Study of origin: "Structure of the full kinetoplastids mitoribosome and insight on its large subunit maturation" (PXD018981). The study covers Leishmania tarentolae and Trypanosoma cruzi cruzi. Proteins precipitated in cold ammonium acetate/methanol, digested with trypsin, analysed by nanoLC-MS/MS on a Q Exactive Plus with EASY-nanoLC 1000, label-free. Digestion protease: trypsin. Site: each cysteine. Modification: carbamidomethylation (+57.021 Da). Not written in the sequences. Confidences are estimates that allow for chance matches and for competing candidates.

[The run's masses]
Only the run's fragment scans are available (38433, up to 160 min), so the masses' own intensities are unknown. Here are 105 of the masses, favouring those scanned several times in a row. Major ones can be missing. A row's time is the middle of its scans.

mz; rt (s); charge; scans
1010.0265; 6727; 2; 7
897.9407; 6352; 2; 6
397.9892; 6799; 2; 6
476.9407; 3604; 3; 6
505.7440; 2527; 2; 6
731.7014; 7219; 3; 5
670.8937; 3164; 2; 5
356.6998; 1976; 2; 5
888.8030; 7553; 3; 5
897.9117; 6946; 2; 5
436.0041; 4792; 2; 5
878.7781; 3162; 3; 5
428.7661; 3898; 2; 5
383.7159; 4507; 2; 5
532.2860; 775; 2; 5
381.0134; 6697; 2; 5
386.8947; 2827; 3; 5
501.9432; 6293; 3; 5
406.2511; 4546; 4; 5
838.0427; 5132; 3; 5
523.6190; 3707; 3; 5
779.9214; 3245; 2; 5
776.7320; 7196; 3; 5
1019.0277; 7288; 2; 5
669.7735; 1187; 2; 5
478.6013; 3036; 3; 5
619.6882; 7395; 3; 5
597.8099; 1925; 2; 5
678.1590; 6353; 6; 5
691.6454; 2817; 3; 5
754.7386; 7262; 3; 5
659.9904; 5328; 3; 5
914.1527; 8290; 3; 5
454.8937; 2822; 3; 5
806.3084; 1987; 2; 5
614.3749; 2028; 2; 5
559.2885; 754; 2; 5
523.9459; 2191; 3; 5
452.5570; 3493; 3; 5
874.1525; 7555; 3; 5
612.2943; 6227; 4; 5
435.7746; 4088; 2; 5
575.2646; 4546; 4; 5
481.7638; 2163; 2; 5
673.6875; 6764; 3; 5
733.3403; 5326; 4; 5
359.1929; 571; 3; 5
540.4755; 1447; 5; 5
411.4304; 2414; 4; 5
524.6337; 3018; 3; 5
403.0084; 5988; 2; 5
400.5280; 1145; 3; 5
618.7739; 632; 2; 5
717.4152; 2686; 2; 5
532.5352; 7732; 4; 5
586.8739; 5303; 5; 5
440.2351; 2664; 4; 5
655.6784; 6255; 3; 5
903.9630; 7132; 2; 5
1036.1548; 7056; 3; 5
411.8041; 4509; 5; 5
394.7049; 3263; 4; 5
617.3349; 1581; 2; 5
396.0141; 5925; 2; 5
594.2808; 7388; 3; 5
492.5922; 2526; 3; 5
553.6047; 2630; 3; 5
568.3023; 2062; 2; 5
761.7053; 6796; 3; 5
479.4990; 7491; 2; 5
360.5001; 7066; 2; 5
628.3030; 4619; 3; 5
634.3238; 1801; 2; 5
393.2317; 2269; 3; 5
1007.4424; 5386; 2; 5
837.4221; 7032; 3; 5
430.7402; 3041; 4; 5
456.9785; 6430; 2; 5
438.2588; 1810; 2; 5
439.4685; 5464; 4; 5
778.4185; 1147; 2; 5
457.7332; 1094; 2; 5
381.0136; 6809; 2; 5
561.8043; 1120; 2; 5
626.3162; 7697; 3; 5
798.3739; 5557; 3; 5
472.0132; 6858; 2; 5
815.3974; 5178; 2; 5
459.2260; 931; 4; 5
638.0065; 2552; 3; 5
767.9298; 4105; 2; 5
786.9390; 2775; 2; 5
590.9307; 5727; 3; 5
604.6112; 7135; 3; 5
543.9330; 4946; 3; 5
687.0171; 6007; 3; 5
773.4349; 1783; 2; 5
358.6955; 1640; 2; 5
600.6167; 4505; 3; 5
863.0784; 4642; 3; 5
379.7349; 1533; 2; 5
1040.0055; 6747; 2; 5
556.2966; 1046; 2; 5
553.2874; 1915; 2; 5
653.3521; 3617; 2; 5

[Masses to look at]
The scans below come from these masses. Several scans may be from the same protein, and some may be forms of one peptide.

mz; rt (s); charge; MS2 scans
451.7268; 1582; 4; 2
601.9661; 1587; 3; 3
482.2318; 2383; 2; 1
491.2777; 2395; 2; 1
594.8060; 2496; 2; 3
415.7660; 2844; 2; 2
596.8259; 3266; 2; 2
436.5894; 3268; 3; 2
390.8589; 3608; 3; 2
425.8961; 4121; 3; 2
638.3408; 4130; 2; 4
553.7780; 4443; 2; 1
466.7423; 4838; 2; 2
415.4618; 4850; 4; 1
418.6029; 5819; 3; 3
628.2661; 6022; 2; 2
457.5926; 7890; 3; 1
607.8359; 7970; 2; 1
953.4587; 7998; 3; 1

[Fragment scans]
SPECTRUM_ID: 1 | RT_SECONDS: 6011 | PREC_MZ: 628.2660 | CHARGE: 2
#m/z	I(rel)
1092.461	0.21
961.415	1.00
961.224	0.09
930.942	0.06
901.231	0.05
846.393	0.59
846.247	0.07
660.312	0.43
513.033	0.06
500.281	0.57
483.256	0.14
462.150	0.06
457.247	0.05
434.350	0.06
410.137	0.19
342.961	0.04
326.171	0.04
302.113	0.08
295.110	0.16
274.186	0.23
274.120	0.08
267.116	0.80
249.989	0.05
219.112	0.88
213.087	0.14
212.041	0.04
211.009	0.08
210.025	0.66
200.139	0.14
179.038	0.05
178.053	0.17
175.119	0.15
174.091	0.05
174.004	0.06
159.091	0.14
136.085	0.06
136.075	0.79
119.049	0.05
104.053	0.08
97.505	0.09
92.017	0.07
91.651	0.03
Peak annotations: 175.119 y(1), 274.186 y(2), 500.281 y(4), 660.312 y(5), 846.393 y(6), 961.415 y(7), 1092.461 y(8), 295.110 b(2), 410.137 b(3), 483.256 y(4)-NH3, 267.116 a(2), 274.120 DW-CO internal, 302.113 DW internal, 326.171 PEV internal, 104.053 immonium M, 136.075 immonium Y, 159.091 immonium W
Call: YMDWCPEVR
Est. probability: 0.99

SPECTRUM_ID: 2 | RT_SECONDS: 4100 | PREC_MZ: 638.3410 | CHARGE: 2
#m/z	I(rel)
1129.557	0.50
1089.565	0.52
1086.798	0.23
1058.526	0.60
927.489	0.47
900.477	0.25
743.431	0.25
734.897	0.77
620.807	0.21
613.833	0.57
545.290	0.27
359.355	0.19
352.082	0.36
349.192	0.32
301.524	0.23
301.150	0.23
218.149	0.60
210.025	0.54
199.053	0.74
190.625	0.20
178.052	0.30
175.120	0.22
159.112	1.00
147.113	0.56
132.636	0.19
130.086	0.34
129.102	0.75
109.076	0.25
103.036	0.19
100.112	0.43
Peak annotations: 147.113 y(1), 218.149 y(2), 349.192 y(3), 1089.565 y(9), 545.290 y(9)^2, 301.150 b(3), 927.489 b(8), 1058.526 b(9), 1129.557 b(10), 129.102 y(1)-H2O, 130.086 y(1)-NH3, 159.112 a(2)
Call: SVNEVREIMAK
Est. probability: 0.99

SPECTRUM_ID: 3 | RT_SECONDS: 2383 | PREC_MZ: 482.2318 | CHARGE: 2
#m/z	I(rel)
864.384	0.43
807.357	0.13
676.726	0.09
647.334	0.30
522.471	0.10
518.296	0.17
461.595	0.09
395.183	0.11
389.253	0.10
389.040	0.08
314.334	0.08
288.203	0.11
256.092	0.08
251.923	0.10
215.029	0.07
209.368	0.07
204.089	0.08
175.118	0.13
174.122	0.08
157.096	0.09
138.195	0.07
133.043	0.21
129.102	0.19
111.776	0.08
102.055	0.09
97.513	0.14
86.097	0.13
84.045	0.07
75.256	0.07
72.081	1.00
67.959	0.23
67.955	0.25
Peak annotations: 175.118 y(1), 389.253 y(3), 518.296 y(4), 647.334 y(5), 807.357 y(6), 864.384 y(7), 157.096 b(2), 395.183 y(6)-H2O^2, 129.102 a(2), 72.081 immonium V, 84.045 immonium E-H2O, 86.097 immonium L/I, 102.055 immonium E, 133.043 immonium C(cam)
Call: VGCEEITR
Est. probability: 0.99

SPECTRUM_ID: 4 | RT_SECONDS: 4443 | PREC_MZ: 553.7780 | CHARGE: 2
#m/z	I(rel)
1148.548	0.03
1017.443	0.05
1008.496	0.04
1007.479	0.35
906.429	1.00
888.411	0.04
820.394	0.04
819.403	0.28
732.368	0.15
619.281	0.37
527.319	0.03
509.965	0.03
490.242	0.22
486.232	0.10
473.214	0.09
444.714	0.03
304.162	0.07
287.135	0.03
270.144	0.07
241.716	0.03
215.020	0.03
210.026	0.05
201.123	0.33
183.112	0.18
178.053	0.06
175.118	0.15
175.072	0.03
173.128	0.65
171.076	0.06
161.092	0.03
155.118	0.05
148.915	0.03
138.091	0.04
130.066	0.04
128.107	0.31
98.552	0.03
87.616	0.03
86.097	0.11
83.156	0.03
Peak annotations: 175.118 y(1), 304.162 y(2), 490.242 y(3), 619.281 y(4), 732.368 y(5), 819.403 y(6), 906.429 y(7), 1007.479 y(8), 201.123 b(2), 287.135 y(2)-NH3, 473.214 y(3)-NH3, 888.411 y(7)-H2O, 444.714 y(7)-H2O^2, 183.112 b(2)-H2O, 270.144 b(3)-H2O, 173.128 a(2), 175.072 SS internal, 86.097 immonium L/I
Call: VTSSIEWER
Est. probability: 0.99

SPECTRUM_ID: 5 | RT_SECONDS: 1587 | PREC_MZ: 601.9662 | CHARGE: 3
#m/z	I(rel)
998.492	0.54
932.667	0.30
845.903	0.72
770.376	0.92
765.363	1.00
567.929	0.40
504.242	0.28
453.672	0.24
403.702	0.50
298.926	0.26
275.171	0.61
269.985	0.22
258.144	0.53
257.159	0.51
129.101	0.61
Peak annotations: 275.171 y(2), 504.242 y(4), 403.702 y(7)^2, 845.903 y(14)^2, 770.376 b(6), 998.492 b(8), 765.363 b(13)^2, 129.101 y(1)-H2O, 257.159 y(2)-H2O, 258.144 y(2)-NH3
Call: INQREEIDSSKNDQK
Est. probability: 0.90

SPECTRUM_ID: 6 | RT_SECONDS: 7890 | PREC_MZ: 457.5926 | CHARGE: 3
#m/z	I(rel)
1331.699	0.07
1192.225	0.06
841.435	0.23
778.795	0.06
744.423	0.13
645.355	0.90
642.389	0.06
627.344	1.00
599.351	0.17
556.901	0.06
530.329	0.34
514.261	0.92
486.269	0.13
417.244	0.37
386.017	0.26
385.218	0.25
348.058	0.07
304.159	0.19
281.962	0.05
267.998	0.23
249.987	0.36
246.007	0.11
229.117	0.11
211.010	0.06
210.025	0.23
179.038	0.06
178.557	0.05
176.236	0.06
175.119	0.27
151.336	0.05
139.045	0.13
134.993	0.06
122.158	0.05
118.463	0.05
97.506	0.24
Peak annotations: 175.119 y(1), 304.159 y(2), 417.244 y(3), 530.329 y(4), 645.355 y(5), 744.423 y(6), 385.218 b(3), 514.261 b(4), 627.344 b(5), 841.435 b(7), 486.269 a(4), 599.351 a(5), 229.117 LD internal
Call: RLDELVDLLER
Est. probability: 0.99

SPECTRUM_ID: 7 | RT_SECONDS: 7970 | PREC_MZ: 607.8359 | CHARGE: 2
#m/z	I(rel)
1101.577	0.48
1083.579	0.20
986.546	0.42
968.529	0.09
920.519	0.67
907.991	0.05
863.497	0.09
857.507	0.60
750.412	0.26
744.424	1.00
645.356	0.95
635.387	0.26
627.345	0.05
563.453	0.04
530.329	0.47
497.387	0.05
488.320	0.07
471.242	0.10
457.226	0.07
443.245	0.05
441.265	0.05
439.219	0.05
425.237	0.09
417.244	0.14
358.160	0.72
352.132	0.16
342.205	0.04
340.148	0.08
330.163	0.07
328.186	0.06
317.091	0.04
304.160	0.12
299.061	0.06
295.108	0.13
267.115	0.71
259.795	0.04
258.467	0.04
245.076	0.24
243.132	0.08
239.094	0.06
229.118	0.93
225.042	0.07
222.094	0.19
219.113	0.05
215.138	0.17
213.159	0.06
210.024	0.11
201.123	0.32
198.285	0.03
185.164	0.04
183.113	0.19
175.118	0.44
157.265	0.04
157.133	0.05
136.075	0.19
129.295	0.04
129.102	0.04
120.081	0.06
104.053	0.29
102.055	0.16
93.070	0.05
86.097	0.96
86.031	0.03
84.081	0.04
Relative to scan 6, the neutral mass is about 156.10 Da lighter. Shared peaks include that scan's y(1), y(2), y(3), y(4), y(5) and y(6). Moved by the same mass: that scan's b(3) to 229.118 (b(2) here), b(4) to 358.160 (b(3) here), b(5) to 471.242 (b(4) here).
Peak annotations: 175.118 y(1), 304.160 y(2), 417.244 y(3), 530.329 y(4), 645.356 y(5), 744.424 y(6), 857.507 y(7), 986.546 y(8), 1101.577 y(9), 229.118 b(2), 358.160 b(3), 471.242 b(4), 627.345 y(5)-H2O, 340.148 b(3)-H2O, 201.123 a(2), 330.163 a(3), 185.164 LV-CO internal, 213.159 LV internal, 215.138 EL-CO internal, 243.132 EL internal, 245.076 DE internal, 328.186 LVD internal, 457.226 DELV internal, 86.097 immonium L/I, 102.055 immonium E
Call: LDELVDLLER
Est. probability: 0.99
Probably co-isolated: MYGLDFTLVR, charge 2, m/z 607.82; its peaks: 295.108 b(2), 352.132 b(3), 488.320 y(4), 635.387 y(5), 750.412 y(6), 863.497 y(7), 920.519 y(8), 1083.579 y(9)

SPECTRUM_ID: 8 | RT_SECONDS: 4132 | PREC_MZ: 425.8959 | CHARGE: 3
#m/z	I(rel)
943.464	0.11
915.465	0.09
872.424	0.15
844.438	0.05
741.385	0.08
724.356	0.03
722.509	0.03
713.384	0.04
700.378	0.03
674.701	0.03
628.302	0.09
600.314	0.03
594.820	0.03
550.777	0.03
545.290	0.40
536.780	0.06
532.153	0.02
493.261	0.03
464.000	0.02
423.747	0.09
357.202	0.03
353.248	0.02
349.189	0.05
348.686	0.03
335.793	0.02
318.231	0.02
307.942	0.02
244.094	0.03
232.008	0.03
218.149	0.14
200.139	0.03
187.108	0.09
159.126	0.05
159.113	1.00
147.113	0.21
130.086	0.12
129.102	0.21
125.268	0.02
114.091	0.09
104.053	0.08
The same neutral mass as scan 2, at another charge. Recurring here: scan 2's y(1), y(2), y(3) and y(9)^2.
Peak annotations: 147.113 y(1), 218.149 y(2), 349.189 y(3), 423.747 y(7)^2, 545.290 y(9)^2, 594.820 y(10)^2, 187.108 b(2), 129.102 y(1)-H2O, 130.086 y(1)-NH3, 200.139 y(2)-H2O, 536.780 y(9)-NH3^2, 159.113 a(2), 244.094 NE internal, 104.053 immonium M
Call: SVNEVREIMAK
Est. probability: 0.99

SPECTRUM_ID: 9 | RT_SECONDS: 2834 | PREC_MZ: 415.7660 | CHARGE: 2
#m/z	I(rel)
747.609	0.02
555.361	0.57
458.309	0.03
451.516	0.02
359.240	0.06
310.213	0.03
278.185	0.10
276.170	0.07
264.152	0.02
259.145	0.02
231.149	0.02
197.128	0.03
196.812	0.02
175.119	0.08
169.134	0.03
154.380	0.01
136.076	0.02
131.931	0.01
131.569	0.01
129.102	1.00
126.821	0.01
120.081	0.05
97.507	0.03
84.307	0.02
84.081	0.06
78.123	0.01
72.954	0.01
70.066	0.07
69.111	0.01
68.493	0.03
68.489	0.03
Peak annotations: 175.119 y(1), 359.240 y(3), 458.309 y(4), 555.361 y(5), 278.185 y(5)^2, 276.170 b(2), 259.145 b(2)-NH3, 169.134 PV-CO internal, 197.128 PV internal, 310.213 PVL internal, 70.066 immonium P, 84.081 immonium K-NH3, 120.081 immonium F
Call: FKPVLAR
Est. probability: 0.90

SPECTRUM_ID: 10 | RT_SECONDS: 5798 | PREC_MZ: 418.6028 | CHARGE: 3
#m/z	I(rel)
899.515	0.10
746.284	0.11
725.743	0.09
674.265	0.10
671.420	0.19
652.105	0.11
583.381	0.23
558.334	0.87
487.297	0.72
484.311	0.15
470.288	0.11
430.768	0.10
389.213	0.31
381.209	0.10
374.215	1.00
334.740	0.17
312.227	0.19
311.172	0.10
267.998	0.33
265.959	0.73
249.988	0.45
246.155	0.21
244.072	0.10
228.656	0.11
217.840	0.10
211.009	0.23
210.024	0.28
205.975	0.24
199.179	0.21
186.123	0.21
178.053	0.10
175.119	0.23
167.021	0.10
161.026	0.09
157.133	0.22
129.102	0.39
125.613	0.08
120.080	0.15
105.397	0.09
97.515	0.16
Peak annotations: 175.119 y(1), 246.155 y(2), 374.215 y(3), 487.297 y(4), 558.334 y(5), 671.420 y(6), 484.311 b(4), 583.381 b(5), 199.179 a(2)
Call: LLKEVLALQAR
Est. probability: 0.99

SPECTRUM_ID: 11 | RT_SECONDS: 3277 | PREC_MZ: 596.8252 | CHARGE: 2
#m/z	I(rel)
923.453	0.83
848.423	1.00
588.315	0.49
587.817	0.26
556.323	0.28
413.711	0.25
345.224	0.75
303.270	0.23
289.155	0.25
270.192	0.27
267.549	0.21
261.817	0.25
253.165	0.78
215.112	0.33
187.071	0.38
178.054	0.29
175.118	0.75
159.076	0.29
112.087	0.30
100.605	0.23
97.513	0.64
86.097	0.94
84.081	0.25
Peak annotations: 175.118 y(1), 345.224 y(3), 923.453 y(8), 270.192 b(2), 556.323 b(5), 848.423 b(7), 215.112 y(2)-NH3, 253.165 b(2)-NH3, 587.817 parent-H2O^2, 588.315 parent-NH3^2, 86.097 immonium L/I, 112.087 immonium R-NH3
Call: LRATNYEIGR
Est. probability: 0.90

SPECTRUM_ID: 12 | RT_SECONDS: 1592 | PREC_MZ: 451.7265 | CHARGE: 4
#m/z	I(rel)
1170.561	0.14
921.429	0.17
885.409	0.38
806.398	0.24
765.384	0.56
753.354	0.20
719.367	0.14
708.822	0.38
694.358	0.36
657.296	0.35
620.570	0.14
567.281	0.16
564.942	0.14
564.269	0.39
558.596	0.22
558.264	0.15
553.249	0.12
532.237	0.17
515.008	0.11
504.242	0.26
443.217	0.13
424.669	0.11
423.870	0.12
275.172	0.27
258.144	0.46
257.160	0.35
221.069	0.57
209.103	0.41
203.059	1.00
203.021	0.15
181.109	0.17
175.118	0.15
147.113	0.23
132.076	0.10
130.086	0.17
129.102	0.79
Peak annotations: 147.113 y(1), 275.172 y(2), 504.242 y(4), 719.367 y(6), 806.398 y(7), 921.429 y(8), 564.269 y(14)^3, 129.102 y(1)-H2O, 130.086 y(1)-NH3, 257.160 y(2)-H2O, 258.144 y(2)-NH3, 753.354 b(6)-NH3
Call: INQREEIDSSKNDQK
Est. probability: 0.99

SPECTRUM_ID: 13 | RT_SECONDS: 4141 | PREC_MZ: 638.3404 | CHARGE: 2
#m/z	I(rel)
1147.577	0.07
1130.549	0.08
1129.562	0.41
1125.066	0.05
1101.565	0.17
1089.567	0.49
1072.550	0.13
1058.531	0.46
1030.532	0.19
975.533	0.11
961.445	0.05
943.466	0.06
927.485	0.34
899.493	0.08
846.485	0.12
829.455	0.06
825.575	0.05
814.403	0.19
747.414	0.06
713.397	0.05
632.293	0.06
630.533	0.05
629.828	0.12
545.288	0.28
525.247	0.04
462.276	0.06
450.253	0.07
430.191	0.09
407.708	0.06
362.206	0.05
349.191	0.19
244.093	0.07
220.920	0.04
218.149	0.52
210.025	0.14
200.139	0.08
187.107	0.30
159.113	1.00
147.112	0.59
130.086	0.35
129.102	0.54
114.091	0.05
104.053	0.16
The same neutral mass as scan 8, in a different charge state and at about the same time. Recurring here: scan 8's b(2), y(1), y(2), y(3) and y(9)^2.
Peak annotations: 147.112 y(1), 218.149 y(2), 349.191 y(3), 462.276 y(4), 747.414 y(6), 846.485 y(7), 975.533 y(8), 1089.567 y(9), 545.288 y(9)^2, 187.107 b(2), 430.191 b(4), 814.403 b(7), 407.708 b(7)^2, 927.485 b(8), 1058.531 b(9), 1129.562 b(10), 129.102 y(1)-H2O, 130.086 y(1)-NH3, 200.139 y(2)-H2O, 829.455 y(7)-NH3, 1072.550 y(9)-NH3, 159.113 a(2), 899.493 a(8), 1030.532 a(9), 1101.565 a(10), 629.828 parent-NH3^2, 244.093 NE internal, 104.053 immonium M
Call: SVNEVREIMAK
Est. probability: 0.99

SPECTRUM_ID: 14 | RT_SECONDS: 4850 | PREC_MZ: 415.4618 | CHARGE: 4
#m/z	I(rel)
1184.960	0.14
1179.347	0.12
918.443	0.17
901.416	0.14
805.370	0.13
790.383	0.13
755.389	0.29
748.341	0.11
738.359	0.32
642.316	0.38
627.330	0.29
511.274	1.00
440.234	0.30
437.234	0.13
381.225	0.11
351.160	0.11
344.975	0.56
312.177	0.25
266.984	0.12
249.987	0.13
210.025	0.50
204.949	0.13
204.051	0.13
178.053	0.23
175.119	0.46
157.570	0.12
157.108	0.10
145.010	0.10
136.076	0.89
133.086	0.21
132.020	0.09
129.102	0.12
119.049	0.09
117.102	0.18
Peak annotations: 175.119 y(1), 312.177 y(2), 440.234 y(3), 511.274 y(4), 642.316 y(5), 805.370 y(6), 157.108 y(1)-H2O, 136.076 immonium Y
Call: VQLRPMEYMAQHR
Est. probability: 0.99

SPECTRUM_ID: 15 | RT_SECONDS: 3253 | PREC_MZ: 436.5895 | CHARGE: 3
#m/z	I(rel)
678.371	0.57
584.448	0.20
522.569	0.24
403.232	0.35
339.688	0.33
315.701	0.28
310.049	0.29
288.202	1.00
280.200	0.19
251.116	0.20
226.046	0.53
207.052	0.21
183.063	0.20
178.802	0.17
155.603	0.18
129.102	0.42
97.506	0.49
Peak annotations: 288.202 y(2), 403.232 y(3), 315.701 y(5)^2, 678.371 b(6), 339.688 b(6)^2
Call: IGRHVDVKDLR
Est. probability: 0.90

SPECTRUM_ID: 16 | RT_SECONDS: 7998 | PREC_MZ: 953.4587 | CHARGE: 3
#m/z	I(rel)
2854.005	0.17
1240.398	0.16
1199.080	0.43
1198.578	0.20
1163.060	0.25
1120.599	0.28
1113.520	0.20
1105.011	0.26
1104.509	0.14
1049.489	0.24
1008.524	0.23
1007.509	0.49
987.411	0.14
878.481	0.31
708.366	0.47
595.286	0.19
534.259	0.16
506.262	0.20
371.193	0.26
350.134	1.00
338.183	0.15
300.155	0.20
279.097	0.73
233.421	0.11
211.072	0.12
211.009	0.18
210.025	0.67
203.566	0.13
Peak annotations: 338.183 y(2), 595.286 y(4), 708.366 y(5), 878.481 y(7), 1007.509 y(8), 1120.599 y(9), 1049.489 y(17)^2, 1113.520 y(18)^2, 1163.060 y(19)^2, 1198.578 y(20)^2, 279.097 b(2), 350.134 b(3), 534.259 b(5), 1104.509 y(18)-H2O^2, 1105.011 y(18)-NH3^2, 506.262 a(5), 300.155 DAL internal, 371.193 QIE internal, 1199.080 y(20)^2 13C
Call: YDALAVQTTECDDKQIEAVLQEYR
Est. probability: 0.99

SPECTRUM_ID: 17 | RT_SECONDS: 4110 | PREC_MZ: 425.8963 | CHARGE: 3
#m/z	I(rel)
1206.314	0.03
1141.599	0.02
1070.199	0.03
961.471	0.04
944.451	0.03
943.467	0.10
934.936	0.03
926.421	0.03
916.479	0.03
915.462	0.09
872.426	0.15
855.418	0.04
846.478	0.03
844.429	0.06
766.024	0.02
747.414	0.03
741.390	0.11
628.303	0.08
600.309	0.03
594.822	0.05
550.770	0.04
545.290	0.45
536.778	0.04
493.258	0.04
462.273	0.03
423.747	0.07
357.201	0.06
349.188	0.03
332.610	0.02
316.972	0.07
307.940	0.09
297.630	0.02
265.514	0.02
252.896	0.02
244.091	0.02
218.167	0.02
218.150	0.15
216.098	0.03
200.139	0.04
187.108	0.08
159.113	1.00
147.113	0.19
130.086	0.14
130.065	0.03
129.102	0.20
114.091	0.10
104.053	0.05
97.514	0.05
Same neutral mass as scan 2, in a different charge state and at about the same time. Shared peaks include that scan's y(1), y(2), y(3) and y(9)^2.
Peak annotations: 147.113 y(1), 218.150 y(2), 349.188 y(3), 462.273 y(4), 747.414 y(6), 846.478 y(7), 423.747 y(7)^2, 545.290 y(9)^2, 594.822 y(10)^2, 187.108 b(2), 129.102 y(1)-H2O, 130.086 y(1)-NH3, 200.139 y(2)-H2O, 536.778 y(9)-NH3^2, 159.113 a(2), 216.098 NE-CO internal, 244.091 NE internal, 104.053 immonium M
Call: SVNEVREIMAK
Est. probability: 0.99

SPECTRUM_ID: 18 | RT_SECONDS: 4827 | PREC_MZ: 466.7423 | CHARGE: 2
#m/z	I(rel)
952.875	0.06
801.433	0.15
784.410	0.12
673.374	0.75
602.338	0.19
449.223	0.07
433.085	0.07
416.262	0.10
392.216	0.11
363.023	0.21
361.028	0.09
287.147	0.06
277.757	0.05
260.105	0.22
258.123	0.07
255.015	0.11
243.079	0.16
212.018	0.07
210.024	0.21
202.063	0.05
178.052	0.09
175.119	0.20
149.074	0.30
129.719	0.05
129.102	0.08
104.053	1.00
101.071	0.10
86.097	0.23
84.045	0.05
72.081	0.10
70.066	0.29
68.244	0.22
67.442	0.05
Peak annotations: 175.119 y(1), 416.262 y(3), 602.338 y(4), 673.374 y(5), 801.433 y(6), 260.105 b(2), 784.410 y(6)-NH3, 243.079 b(2)-NH3, 258.123 AW internal, 84.045 immonium Q-NH3, 86.097 immonium L/I, 101.071 immonium Q, 104.053 immonium M
Call: MQAWQLR
Est. probability: 0.99

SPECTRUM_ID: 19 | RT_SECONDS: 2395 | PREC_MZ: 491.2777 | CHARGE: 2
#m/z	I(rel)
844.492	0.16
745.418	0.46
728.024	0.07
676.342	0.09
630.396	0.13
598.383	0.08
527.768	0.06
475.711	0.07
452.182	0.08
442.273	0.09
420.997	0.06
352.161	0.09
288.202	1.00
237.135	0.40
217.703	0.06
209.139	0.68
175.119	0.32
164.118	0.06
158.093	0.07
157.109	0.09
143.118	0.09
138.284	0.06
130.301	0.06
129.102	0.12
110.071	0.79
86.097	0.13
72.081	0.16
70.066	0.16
Peak annotations: 175.119 y(1), 288.202 y(2), 630.396 y(5), 745.418 y(6), 844.492 y(7), 237.135 b(2), 352.161 b(3), 157.109 y(1)-H2O, 158.093 y(1)-NH3, 676.342 b(6)-H2O, 209.139 a(2), 72.081 immonium V, 86.097 immonium L/I, 110.071 immonium H
Call: HVDVKDLR
Est. probability: 0.99

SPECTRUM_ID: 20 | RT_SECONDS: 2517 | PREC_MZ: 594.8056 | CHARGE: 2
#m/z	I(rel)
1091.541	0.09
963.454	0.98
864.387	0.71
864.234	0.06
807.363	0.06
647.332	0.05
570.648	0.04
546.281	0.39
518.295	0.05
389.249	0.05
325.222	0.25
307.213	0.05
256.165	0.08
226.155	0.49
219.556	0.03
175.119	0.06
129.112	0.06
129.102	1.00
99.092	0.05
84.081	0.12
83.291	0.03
Against scan 3, the neutral mass is about 225.15 Da heavier. Shared peaks include that scan's y(1), y(3), y(4), y(5), y(6) and y(7).
Peak annotations: 175.119 y(1), 389.249 y(3), 518.295 y(4), 647.332 y(5), 807.363 y(6), 864.387 y(7), 963.454 y(8), 1091.541 y(9), 546.281 y(9)^2, 226.155 b(2), 325.222 b(3), 307.213 b(3)-H2O, 84.081 immonium K-NH3, 129.112 immonium R
Call: PKVGCEEITR
Est. probability: 0.99

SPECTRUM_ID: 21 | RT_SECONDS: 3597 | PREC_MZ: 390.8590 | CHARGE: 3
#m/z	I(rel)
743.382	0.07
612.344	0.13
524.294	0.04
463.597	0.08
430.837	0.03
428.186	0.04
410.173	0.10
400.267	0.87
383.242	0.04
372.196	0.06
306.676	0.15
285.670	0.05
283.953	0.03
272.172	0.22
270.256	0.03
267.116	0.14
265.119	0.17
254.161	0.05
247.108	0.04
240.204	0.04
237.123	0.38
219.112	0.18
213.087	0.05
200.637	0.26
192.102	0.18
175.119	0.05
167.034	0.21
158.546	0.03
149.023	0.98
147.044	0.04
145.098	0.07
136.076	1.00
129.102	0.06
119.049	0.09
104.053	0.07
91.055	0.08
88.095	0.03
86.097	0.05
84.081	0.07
Peak annotations: 400.267 y(3), 200.637 y(3)^2, 612.344 y(5), 306.676 y(5)^2, 743.382 y(6), 372.196 y(6)^2, 265.119 b(2), 428.186 b(3), 129.102 y(1)-H2O, 383.242 y(3)-NH3, 247.108 b(2)-H2O, 410.173 b(3)-H2O, 237.123 a(2), 213.087 PD internal, 254.161 PR internal, 84.081 immonium K-NH3, 104.053 immonium M, 136.076 immonium Y
Call: YTYMPDPRK
Est. probability: 0.99

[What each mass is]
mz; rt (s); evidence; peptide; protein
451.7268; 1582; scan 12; INQREEIDSSKNDQK; Uncharacterized protein (A0A2V2X2M0)
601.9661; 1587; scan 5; INQREEIDSSKNDQK; Uncharacterized protein (A0A2V2X2M0)
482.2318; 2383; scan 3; VGCEEITR; Uncharacterized protein (A0A2V2V5G4)
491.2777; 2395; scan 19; HVDVKDLR; Uncharacterized protein (A0A2V2V5G4)
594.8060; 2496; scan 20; PKVGCEEITR; Uncharacterized protein (A0A2V2V5G4)
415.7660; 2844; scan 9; FKPVLAR; Uncharacterized protein (A0A2V2X2M0)
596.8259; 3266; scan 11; LRATNYEIGR; Uncharacterized protein (A0A2V2V5G4)
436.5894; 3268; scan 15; IGRHVDVKDLR; Uncharacterized protein (A0A2V2V5G4)
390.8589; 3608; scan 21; YTYMPDPRK; Small ribosomal subunit protein mS41 (A0A640KQY2)
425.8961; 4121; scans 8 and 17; SVNEVREIMAK; Uncharacterized protein (A0A2V2X2M0)
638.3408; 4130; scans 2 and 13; SVNEVREIMAK; Uncharacterized protein (A0A2V2X2M0)
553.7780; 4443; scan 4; VTSSIEWER; Uncharacterized protein (A0A2V2V5G4)
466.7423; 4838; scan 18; MQAWQLR; Uncharacterized protein (A0A2V2V5G4)
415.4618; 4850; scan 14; VQLRPMEYMAQHR; Uncharacterized protein (A0A2V2V5G4)
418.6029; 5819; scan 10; LLKEVLALQAR; Uncharacterized protein (A0A2V2X2M0)
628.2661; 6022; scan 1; YMDWCPEVR; Uncharacterized protein (A0A2V2X2M0)
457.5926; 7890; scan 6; RLDELVDLLER; Uncharacterized protein (A0A2V2X2M0)
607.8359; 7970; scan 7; LDELVDLLER; Uncharacterized protein (A0A2V2X2M0)
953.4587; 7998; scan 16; YDALAVQTTECDDKQIEAVLQEYR; Uncharacterized protein (A0A2V2X2M0)

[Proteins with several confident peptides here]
- Scans 1, 2, 5, 6, 7, 8, 9, 10, 12, 13, 16 and 17: 8 peptides of Uncharacterized protein (C3747_31g243, A0A2V2X2M0, Trypanosoma cruzi). These scans cover residues 195-218, 225-242, 263-271, 301-311 and 340-365 of its 370 residues.
- Scans 3, 4, 11, 14, 15, 18, 19 and 20: 8 peptides of Uncharacterized protein (C4B63_58g46, A0A2V2V5G4, Trypanosoma cruzi). These scans cover residues 10-19, 24-43, 67-77 and 110-128 of its 151 residues.